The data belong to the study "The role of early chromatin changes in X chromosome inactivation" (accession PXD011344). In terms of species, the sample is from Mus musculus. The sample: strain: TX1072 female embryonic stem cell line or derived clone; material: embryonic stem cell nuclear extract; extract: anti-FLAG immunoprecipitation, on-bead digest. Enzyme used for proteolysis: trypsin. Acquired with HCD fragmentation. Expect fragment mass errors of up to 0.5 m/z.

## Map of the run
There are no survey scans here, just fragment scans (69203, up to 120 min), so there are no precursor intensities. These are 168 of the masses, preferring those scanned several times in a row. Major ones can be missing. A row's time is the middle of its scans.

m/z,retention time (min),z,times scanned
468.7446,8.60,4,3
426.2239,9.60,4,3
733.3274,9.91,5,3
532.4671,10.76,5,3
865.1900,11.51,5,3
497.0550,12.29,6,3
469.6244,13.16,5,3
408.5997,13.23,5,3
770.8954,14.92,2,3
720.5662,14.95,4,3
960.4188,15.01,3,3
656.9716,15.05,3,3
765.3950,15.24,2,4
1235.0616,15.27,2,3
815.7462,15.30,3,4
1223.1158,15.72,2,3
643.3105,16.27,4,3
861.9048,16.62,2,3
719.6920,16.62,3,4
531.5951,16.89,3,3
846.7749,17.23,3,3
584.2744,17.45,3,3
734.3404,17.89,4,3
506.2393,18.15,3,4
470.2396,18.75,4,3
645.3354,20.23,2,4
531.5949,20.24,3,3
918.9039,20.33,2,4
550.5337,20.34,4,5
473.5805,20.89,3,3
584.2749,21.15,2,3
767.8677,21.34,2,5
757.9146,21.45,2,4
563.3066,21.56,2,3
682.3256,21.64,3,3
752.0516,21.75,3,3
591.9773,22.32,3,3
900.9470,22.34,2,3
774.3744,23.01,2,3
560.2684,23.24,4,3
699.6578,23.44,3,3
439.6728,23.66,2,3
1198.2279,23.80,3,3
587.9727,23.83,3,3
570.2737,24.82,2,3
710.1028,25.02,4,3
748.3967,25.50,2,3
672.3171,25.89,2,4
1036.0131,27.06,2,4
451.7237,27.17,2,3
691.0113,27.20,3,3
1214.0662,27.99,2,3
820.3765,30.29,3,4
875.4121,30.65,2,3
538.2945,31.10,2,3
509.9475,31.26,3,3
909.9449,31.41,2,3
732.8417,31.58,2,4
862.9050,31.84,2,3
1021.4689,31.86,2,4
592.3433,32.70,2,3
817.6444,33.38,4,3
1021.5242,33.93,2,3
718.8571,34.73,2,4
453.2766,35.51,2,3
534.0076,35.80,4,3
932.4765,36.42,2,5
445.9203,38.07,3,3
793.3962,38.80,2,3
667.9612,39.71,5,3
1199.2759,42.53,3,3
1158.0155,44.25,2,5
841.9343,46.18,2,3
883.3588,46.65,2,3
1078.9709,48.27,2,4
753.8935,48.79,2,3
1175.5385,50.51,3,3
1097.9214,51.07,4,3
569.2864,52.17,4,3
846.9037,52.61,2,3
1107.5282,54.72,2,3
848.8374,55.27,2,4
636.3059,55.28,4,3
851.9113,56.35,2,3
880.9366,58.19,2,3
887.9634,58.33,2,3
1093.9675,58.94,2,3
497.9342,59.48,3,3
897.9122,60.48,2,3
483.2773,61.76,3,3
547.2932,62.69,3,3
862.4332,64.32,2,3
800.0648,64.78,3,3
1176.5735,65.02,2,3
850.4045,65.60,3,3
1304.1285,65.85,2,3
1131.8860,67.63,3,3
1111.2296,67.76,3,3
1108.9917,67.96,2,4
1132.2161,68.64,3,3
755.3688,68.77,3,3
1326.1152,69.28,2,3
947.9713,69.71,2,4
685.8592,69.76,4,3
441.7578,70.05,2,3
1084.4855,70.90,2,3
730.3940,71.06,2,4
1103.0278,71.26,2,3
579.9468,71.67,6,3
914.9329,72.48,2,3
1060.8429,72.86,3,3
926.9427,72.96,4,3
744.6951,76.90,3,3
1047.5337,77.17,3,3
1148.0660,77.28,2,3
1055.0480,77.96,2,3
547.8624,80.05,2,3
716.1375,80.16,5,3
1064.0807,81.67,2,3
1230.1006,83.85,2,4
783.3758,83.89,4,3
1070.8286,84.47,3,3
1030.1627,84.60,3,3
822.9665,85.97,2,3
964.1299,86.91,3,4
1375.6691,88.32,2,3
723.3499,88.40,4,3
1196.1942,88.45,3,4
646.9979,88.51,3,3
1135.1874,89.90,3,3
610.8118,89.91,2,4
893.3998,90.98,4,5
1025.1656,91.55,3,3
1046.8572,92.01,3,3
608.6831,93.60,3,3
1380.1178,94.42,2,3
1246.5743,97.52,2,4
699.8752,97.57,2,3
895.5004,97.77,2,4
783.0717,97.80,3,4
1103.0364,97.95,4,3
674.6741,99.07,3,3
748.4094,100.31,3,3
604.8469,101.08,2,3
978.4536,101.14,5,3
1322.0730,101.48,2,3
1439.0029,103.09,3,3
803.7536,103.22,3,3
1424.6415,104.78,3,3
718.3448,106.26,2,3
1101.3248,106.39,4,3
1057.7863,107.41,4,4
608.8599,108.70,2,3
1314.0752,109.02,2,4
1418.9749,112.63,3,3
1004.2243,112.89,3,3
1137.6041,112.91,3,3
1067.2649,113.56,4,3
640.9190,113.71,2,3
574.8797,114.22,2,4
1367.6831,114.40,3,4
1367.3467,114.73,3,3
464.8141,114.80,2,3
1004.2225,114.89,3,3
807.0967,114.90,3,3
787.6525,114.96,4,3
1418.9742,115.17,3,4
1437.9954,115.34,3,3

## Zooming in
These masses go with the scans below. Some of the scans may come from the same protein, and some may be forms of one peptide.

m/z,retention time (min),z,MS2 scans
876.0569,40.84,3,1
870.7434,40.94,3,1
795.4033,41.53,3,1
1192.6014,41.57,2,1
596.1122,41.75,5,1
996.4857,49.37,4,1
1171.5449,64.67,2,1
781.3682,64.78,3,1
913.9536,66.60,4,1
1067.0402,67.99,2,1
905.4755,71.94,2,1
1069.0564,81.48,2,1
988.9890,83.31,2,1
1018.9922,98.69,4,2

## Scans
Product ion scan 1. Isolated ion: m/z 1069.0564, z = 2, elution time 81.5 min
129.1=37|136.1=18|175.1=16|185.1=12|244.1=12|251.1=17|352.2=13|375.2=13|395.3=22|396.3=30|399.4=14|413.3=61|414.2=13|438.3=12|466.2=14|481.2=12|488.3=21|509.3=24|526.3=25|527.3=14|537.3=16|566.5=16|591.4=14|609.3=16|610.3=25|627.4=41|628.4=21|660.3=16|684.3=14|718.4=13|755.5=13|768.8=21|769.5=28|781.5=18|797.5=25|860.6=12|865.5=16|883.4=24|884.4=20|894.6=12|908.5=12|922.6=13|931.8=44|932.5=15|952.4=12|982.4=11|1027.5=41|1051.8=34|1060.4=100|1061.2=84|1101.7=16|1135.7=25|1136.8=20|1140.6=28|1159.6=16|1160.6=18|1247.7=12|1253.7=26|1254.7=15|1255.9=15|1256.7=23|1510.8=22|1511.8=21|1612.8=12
ID: QFHITPYDIQIGYSVLSR - 99%
Protein: Midasin (Mdn1, A2ANY6)
Peak assignments:
1060.4 parent-H2O++
413.3 b3+
931.8 y16++
627.4 b5+
396.3 b3-NH3+
610.3 b5-NH3+
526.3 b4+
1135.7 y10+
509.3 b4-NH3+
1510.8 y13+
395.3 b3-H2O+
1511.8 y13+ 13C
628.4 b5+ 13C
1136.8 y10+ 13C
136.1 imm(Y)
781.5 y7+
609.3 b5-H2O+
175.1 y1+
414.2 b3+ 13C
375.2 y3+
244.1 y2-H2O+
894.6 y8+

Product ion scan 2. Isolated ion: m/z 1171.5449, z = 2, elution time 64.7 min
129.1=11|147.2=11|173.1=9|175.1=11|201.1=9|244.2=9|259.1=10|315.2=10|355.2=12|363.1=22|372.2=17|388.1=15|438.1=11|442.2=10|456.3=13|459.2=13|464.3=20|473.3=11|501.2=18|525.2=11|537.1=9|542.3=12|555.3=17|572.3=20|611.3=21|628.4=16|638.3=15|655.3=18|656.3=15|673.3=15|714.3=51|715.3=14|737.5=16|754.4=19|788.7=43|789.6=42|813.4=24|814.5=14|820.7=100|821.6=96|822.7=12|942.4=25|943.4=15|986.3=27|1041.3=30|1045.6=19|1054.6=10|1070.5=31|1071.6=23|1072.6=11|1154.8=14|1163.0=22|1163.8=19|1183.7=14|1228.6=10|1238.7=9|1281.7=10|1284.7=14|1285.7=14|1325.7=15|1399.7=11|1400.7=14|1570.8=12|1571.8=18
ID: LSGNEATVGNDTLQEVCFTSEK - 98%
Protein: Telomere-associated protein RIF1 (Rif1, Q6PR54)
Peak assignments:
714.3 y6+
1070.5 y9+
986.3 y18++
942.4 y8+
813.4 y7+
1071.6 y9+ 13C
363.1 y3+
611.3 y5+
464.3 y4+
572.3 b6+
754.4 b8-H2O+
501.2 b5+
655.3 b7-H2O+
372.2 b4+
555.3 b6-NH3+
673.3 b7+
814.5 y7+ 13C
1284.7 y11+
1183.7 y10+
715.3 y6+ 13C
1400.7 b14+
1285.7 y11+ 13C
1570.8 y14+
355.2 b4-NH3+
129.1 y1-H2O+
147.2 y1+
473.3 a5+
1399.7 y12+
259.1 y2-NH3+
201.1 b2+
173.1 a2+

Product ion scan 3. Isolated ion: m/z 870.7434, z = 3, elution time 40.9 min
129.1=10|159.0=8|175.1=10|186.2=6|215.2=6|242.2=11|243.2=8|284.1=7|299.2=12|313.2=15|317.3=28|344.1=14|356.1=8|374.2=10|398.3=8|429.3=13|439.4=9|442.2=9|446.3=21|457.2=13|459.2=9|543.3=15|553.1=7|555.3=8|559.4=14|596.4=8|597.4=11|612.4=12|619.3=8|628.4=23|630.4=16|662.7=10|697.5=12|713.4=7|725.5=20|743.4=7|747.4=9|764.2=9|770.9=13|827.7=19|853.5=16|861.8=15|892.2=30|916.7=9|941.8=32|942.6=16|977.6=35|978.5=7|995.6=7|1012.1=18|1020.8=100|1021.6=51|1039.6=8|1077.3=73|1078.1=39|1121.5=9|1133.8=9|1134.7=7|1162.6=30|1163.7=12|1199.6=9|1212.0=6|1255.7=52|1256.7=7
ID: ASQGLISAVEN[+0.9840]SESDSSEAKEEVSR - 35%
Protein: Telomere-associated protein RIF1 (Rif1, Q6PR54), if the peptide is right
Peak assignments:
1020.8 y19++
1077.3 y20++
977.6 y18++
941.8 y17++
1162.6 y22++
892.2 y16++
628.4 y17+++
827.7 y15++ or b9+
1012.1 y19-H2O++
344.1 b4+
457.2 b5+
429.3 a5+
662.7 y12++
374.2 y6++
175.1 y1+
442.2 y12+++
1121.5 y10+
439.4 b5-H2O+
1133.8 y21++
747.4 y6+
619.3 y5+
159.0 b2+

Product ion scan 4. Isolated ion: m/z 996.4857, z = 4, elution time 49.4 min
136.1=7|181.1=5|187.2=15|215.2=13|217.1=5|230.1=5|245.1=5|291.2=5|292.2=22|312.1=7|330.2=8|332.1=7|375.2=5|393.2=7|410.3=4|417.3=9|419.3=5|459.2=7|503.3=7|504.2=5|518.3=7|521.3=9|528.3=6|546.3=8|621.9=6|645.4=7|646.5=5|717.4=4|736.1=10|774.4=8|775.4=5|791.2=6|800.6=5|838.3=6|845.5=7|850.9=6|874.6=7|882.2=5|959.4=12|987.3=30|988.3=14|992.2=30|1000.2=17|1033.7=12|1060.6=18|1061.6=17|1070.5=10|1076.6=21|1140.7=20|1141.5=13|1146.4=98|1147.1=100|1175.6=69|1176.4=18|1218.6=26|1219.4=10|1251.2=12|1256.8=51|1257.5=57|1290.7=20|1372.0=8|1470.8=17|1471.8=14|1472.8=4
ID: LTDESPIQENLTEKGNTLPERTSGEPSVNAEIDQNR selected as M+1 - 50%; or LTDESPIQEN[+0.9840]LTEKGNTLPERTSGEPSVNAEIDQNR - 10%; or LTDESPIQ[+0.9840]ENLTEKGNTLPERTSGEPSVNAEIDQNR - 10%; or LTDESPIQENLTEKGNTLPER[+0.9840]TSGEPSVNAEIDQNR - 5%
Protein: Telomere-associated protein RIF1 (Rif1, Q6PR54), if the peptide is right
Peak assignments for the first candidate:
1146.4 y31+++
1175.6 y32+++
1256.8 y23++ or y34+++
1218.6 y33+++
1076.6 y29+++
1290.7 y35+++
1000.2 y18++
1470.8 b13+
187.2 a2+
1471.8 b13+ 13C
215.2 b2+
959.4 y8+
1033.7 y28+++
736.1 b13++
1070.5 b30+++ or y29-H2O+++
417.3 y3+
330.2 b3+
546.3 b5+
774.4 y6+
1372.0 y25++
845.5 y7+
645.4 y5+
312.1 b3-H2O+
459.2 b4+
518.3 a5+
838.3 y23+++
528.3 b5-H2O+
621.9 y11++

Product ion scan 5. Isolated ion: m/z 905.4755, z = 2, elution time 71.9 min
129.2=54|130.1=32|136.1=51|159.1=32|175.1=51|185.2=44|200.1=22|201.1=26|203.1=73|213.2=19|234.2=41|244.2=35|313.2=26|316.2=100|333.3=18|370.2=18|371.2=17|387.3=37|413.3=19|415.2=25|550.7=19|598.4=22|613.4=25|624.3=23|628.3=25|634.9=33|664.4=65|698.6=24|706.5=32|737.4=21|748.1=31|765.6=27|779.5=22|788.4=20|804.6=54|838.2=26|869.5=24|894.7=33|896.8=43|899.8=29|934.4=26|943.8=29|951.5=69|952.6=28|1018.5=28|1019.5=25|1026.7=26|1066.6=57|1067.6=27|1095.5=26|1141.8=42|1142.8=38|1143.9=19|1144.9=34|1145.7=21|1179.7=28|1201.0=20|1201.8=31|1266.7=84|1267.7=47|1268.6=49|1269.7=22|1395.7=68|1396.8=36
ID: MALVESLDYLRGEVSK - 99%
Protein: Midasin (Mdn1, A2ANY6)
Peak assignments:
316.2 b3+
1266.7 y11+
203.1 b2+
951.5 y8+
1395.7 y12+
1066.6 y9+
129.2 y1-H2O+
804.6 y14++
175.1 a2+
136.1 imm(Y)
1267.7 y11+ 13C
185.2 b2-H2O+
896.8 parent-H2O++
234.2 y2+
387.3 a4+
1396.8 y12+ 13C
748.1 y13++
1179.7 y10+
952.6 y8+ 13C
1067.6 y9+ 13C
415.2 b4+
613.4 b6-H2O+
698.6 y12++
788.4 y7+
333.3 y3+

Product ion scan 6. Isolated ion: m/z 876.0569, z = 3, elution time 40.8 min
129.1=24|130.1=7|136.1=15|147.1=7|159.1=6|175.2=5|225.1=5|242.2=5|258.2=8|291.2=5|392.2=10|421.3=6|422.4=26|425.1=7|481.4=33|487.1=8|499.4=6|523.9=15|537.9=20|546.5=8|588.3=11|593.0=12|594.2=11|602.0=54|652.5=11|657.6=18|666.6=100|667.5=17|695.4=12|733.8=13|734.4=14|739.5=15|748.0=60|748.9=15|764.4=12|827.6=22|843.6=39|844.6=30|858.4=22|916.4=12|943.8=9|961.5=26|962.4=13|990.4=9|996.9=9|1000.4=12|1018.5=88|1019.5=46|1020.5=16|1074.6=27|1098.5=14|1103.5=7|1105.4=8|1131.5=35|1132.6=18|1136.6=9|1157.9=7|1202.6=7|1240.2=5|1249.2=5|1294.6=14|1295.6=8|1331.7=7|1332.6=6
ID: INNHEHTDIQEYIGCYTSDTSGK selected as M+1 - 98%
Protein: Midasin (Mdn1, A2ANY6)
Peak assignments:
666.6 b11++
1018.5 y10+
748.0 b12++
602.0 b10++
1019.5 y10+ 13C
1131.5 y11+
481.4 b8++ or y9++
961.5 y9+ or b8+
129.1 y1-H2O+
858.4 y8+
537.9 b9++
1132.6 y11+ 13C
657.6 b11-H2O++
136.1 imm(Y)
1294.6 y12+
695.4 y7+
1000.4 y10-H2O+
392.2 y4+
1295.6 y12+ 13C
147.1 y1+
1331.7 b11+
1202.6 b10+
1332.6 b11+ 13C
291.2 y3+
1240.2 b22++

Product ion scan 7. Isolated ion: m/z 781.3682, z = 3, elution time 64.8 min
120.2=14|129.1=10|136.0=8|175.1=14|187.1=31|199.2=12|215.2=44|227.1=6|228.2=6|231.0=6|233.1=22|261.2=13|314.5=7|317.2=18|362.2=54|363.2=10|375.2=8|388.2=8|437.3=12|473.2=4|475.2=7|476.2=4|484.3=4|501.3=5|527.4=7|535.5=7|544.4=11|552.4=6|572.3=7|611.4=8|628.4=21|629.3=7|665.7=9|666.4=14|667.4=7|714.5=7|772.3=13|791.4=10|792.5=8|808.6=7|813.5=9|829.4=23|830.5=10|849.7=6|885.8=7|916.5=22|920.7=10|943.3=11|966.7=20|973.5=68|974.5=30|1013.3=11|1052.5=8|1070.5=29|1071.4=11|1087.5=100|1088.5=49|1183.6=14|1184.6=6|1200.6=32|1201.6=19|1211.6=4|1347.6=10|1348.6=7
Same neutral mass as scan 2, at another charge and at about the same time. Shared peaks include scan 2's b5+, b6+, y5+, y6+, y7+, y9+ and y10+.
ID: LSGNEATVGNDTLQEVCFTSEK - 99%
Protein: Telomere-associated protein RIF1 (Rif1, Q6PR54)
Peak assignments:
1070.5 y9+
829.4 b9+
120.2 imm(F)
1183.6 y10+
772.3 b8+
943.3 b10+
129.1 y1-H2O+
830.5 b9+ 13C
813.5 y7+
1052.5 y9-H2O+
611.4 y5+
572.3 b6+
714.5 y6+
885.8 y16++
1184.6 y10+ 13C
501.3 b5+
473.2 a5+

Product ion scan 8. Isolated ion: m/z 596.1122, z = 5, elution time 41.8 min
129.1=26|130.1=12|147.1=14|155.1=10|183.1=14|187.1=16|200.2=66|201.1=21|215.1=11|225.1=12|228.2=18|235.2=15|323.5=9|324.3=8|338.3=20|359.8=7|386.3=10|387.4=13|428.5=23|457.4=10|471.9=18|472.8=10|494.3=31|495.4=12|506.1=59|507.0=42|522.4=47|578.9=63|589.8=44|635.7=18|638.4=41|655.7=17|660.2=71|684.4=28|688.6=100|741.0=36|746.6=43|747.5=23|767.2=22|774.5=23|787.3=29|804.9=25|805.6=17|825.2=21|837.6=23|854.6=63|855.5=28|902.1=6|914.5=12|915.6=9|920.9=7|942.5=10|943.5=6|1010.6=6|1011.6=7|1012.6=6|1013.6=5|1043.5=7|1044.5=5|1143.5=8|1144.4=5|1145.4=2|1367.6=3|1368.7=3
ID: NLLSHLQTGRDLEDDIITSHSHPHIK - 99%
Protein: Midasin (Mdn1, A2ANY6)
Peak assignments:
200.2 a2+
578.9 y10++
854.6 b15++
522.4 y9++
494.3 y4+
129.1 y1-H2O+
804.9 y21+++
837.6 y7-H2O+
428.5 y7++ or b4+
767.2 y20+++
471.9 y8++
228.2 b2+
635.7 y11++
147.1 y1+
495.4 y4+ 13C
942.5 y8+
1043.5 y9+
359.8 y6++
902.1 b16-H2O++
943.5 y8+ 13C
1044.5 y9+ 13C

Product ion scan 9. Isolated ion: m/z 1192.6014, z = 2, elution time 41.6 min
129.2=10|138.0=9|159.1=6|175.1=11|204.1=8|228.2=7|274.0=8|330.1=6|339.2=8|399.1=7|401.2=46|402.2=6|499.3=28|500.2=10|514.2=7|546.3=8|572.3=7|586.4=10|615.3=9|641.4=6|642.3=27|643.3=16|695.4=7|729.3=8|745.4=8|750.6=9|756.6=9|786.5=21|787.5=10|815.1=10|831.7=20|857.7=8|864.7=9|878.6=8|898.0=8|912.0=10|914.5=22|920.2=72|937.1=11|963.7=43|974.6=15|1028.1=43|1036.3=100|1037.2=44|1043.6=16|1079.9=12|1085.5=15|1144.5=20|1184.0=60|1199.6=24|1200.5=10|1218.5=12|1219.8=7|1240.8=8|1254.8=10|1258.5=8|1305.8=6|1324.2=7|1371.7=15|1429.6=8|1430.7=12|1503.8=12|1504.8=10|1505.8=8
ID: LTDESPIQENLTEKGNTLPER - 99%
Protein: Telomere-associated protein RIF1 (Rif1, Q6PR54)
Peak assignments:
920.2 y16++
1184.0 parent-H2O++
401.2 y3+
963.7 y17++
1028.1 y18++
914.5 y8+
786.5 y7+
1144.5 y10+
1043.6 y9+
643.3 b6+
1085.5 y19++
1371.7 y12+
175.1 y1+
787.5 y7+ 13C
815.1 y14++
756.6 b7+
615.3 y5+ or a6+
1240.8 b11+ or y11-NH3+
729.3 y6+
546.3 b5+
514.2 y4+
402.2 y3+ 13C
330.1 b3+

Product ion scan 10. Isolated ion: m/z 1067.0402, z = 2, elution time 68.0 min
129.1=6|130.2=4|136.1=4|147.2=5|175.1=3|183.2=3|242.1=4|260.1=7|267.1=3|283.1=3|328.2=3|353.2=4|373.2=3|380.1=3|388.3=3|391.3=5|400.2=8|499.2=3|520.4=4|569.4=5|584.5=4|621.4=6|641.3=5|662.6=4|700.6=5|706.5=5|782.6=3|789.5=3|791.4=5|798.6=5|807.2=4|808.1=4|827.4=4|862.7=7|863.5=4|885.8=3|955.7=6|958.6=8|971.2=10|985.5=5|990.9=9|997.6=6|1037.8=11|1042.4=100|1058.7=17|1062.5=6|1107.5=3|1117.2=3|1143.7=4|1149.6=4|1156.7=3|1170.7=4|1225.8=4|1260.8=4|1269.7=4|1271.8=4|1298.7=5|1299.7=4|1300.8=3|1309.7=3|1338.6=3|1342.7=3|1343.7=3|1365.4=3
ID: RQDQLWQQSTAGLTEMLK - 99%
Protein: Midasin (Mdn1, A2ANY6)
Peak assignments:
400.2 b3+
260.1 y2+
862.7 y8+
621.4 y5+
391.3 y3+
791.4 y7+
147.2 y1+
641.3 b5+
1271.8 b10+
520.4 y4+
827.4 b6+
1170.7 b9+
1343.7 b11+ 13C
1342.7 b11+
267.1 b2-H2O+

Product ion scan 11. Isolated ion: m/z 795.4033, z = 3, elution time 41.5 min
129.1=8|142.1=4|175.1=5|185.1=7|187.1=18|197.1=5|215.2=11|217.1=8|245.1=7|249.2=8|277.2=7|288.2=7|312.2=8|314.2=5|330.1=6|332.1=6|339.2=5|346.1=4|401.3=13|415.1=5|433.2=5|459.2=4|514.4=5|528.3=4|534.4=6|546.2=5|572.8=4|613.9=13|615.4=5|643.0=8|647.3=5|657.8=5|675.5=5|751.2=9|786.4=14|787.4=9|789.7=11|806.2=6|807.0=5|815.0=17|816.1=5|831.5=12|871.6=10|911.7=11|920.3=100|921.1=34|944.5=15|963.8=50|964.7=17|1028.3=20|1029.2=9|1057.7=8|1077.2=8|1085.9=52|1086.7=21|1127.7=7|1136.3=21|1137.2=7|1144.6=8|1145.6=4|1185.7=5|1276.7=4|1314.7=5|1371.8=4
The same neutral mass as scan 9, in a different charge state and at about the same time. The peaks in common include that scan's y7+, y10+, y12+, y14++, y16++, y17++, y18++ and y19++.
ID: LTDESPIQENLTEKGNTLPER - 99%
Protein: Telomere-associated protein RIF1 (Rif1, Q6PR54)
Peak assignments:
920.3 y16++
1085.9 y19++
963.8 y17++
1136.3 y20++
1028.3 y18++
187.1 a2+
815.0 y14++
786.4 y7+
613.9 y16+++
401.3 y3+
789.7 parent-H2O+++
215.2 b2+
871.6 y15++
787.4 y7+ 13C
751.2 y13++
312.2 b3-H2O+
1144.6 y10+
643.0 y17+++
330.1 b3+
514.4 y4+
546.2 b5+
175.1 y1+
197.1 b2-H2O+
615.4 y5+
459.2 b4+
1145.6 y10+ 13C
1371.8 y12+
572.8 y10++
528.3 b5-H2O+

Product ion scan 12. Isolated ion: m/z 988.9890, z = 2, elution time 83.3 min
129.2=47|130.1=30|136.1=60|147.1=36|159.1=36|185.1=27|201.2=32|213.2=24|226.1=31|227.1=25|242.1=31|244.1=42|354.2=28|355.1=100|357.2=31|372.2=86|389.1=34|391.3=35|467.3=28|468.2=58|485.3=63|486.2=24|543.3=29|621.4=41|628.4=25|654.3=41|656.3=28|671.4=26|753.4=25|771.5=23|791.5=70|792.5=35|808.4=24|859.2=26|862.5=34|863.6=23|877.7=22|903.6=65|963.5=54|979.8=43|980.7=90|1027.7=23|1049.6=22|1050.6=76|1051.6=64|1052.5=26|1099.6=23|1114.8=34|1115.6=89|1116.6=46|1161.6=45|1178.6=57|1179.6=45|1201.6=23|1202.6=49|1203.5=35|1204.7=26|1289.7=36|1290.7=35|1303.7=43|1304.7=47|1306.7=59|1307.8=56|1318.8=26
Relative to scan 10, the neutral mass is about 156.10 Da lighter. The peaks in common include scan 10's y1+, y3+, y5+, y7+ and y8+. Shifted by that mass: that scan's b3+ to 244.1 (b2+ here), b5+ to 485.3 (b4+ here), b6+ to 671.4 (b5+ here), b10+ to 1115.6 (b9+ here).
ID: QDQLWQQSTAGLTEMLK - 99%
Protein: Midasin (Mdn1, A2ANY6)
Peak assignments:
355.1 b3-NH3+
1115.6 b9+
372.2 b3+
1050.6 y10+
791.5 y7+
1051.6 y10+ 13C
485.3 b4+
1306.7 y12+
468.2 b4-NH3+
1178.6 y11+
1307.8 y12+ 13C
963.5 y9+
129.2 y1-H2O+
1116.6 b9+ 13C
1179.6 y11+ 13C
979.8 parent-H2O++
244.1 b2+
621.4 y5+
654.3 b5-NH3+ or y12++
159.1 imm(W)
147.1 y1+
391.3 y3+
792.5 y7+ 13C
862.5 y8+
226.1 b2-H2O+
242.1 y2-H2O+
467.3 b4-H2O+
354.2 b3-H2O+
671.4 b5+
486.2 b4+ 13C
771.5 a6+
863.6 y8+ 13C

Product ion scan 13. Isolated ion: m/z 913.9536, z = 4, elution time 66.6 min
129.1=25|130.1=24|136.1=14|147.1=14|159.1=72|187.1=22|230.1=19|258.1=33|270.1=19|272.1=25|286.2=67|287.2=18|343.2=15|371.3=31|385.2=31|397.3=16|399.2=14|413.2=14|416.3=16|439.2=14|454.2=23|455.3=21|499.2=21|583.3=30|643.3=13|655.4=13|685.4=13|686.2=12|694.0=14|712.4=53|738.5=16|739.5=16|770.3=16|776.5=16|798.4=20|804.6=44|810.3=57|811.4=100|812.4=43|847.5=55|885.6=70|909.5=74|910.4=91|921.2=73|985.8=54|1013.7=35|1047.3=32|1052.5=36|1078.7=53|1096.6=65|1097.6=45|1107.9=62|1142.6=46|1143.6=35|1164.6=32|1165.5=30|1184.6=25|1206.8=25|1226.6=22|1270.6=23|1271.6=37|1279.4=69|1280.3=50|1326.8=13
ID: VWVNPPGKEPRPAEVLAEGEGNTEWVVEEGSYK - 99%
Protein: Pro-Pol-dUTPase polyprotein (pro-pol-dUTPase, V9H0W7)
Peak assignments:
811.4 y7+
910.4 y8+
909.5 parent-H2O++++
921.2 b17++
159.1 imm(W)
885.6 b16++
1279.4 b24++
286.2 b2+
1096.6 y9+
810.3 b23+++
985.8 b18++
1078.7 b20++
712.4 y6+
1097.6 y9+ 13C
812.4 y7+ 13C
1052.5 y29+++
258.1 a2+
1164.6 b22++
385.2 b3+
583.3 y5+
129.1 y1-H2O+
454.2 y4+
1270.6 b24-NH3++ or b24-H2O++
499.2 b4+
738.5 b21+++
776.5 b22+++
397.3 y3+
147.1 y1+
136.1 imm(Y)
1326.8 y11+

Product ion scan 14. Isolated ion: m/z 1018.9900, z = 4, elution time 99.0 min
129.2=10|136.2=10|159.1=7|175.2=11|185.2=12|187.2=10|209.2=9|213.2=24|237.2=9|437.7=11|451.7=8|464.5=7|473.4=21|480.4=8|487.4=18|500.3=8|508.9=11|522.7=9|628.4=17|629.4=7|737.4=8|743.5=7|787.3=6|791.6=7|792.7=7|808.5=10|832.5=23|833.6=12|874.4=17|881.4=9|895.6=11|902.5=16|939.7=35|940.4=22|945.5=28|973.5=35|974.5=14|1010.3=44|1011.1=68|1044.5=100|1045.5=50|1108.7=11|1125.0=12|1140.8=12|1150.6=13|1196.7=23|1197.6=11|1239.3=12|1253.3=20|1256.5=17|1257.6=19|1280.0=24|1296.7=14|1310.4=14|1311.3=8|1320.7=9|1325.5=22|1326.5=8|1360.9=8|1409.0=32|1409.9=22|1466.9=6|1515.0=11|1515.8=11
ID: VSDGREEEAAPDPTLLCQSSMQAVM[+15.9949]LIHQ[-17.0265]QLCLSFAR - 10%; or VSDGREEEAAPDPTLLCQSSMQAVM[+15.9949]LIHQQ[-17.0265]LCLSFAR - 10%; or VSDGREEEAAPDPTLLCQSSMQ[-17.0265]AVM[+15.9949]LIHQQLCLSFAR - 10%; or VSDGREEEAAPDPTLLCQ[-17.0265]SSMQAVM[+15.9949]LIHQQLCLSFAR - 5%
Protein: Midasin (Mdn1, A2ANY6), if the peptide is right
Peak assignments for the first candidate:
1044.5 b10+
1045.5 b10+ 13C
973.5 b9+
1409.0 y25++
945.5 a9+
487.4 b9++ or a5+
1256.5 b12+
902.5 b8+
1310.4 y23++
974.5 b9+ 13C
175.2 y1+
187.2 b2+
522.7 b10++
480.4 y4+
1360.9 y24++
451.7 b8++
159.1 a2+
791.6 y7-H2O+
1466.9 y26++

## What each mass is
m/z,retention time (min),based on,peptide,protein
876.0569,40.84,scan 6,INNHEHTDIQEYIGCYTSDTSGK selected as M+1,Mdn1
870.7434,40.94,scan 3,ASQGLISAVEN[+0.9840]SESDSSEAKEEVSR (only a guess),"Rif1, if the peptide is right"
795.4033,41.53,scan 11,LTDESPIQENLTEKGNTLPER,Rif1
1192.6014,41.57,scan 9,LTDESPIQENLTEKGNTLPER,Rif1
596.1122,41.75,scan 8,NLLSHLQTGRDLEDDIITSHSHPHIK,Mdn1
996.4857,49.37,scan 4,LTDESPIQENLTEKGNTLPERTSGEPSVNAEIDQNR selected as M+1 (uncertain),"Rif1, if the peptide is right"
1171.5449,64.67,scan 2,LSGNEATVGNDTLQEVCFTSEK,Rif1
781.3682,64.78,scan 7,LSGNEATVGNDTLQEVCFTSEK,Rif1
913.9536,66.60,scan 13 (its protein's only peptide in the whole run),VWVNPPGKEPRPAEVLAEGEGNTEWVVEEGSYK,pro-pol-dUTPase (rests on one peptide)
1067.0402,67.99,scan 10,RQDQLWQQSTAGLTEMLK,Mdn1
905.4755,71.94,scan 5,MALVESLDYLRGEVSK,Mdn1
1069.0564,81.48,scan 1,QFHITPYDIQIGYSVLSR,Mdn1
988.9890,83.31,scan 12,QDQLWQQSTAGLTEMLK,Mdn1
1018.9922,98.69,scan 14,VSDGREEEAAPDPTLLCQSSMQAVM[+15.9949]LIHQ[-17.0265]QLCLSFAR (only a guess),"Mdn1, if the peptide is right"

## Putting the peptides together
- Scans 1, 5, 6, 8, 10 and 12: 6 peptides of Midasin (Mdn1, A2ANY6). These scans cover residues 1104-1126, 2005-2022, 3261-3286, 4365-4382 and 4447-4462 of its 5589 residues. Scan 14 may belong here too.
- Scans 2, 7, 9 and 11: 2 peptides of Telomere-associated protein RIF1 (Rif1, Q6PR54). These scans cover residues 1453-1473 and 2049-2070 of its 2419 residues. Scans 3 and 4 may belong here too.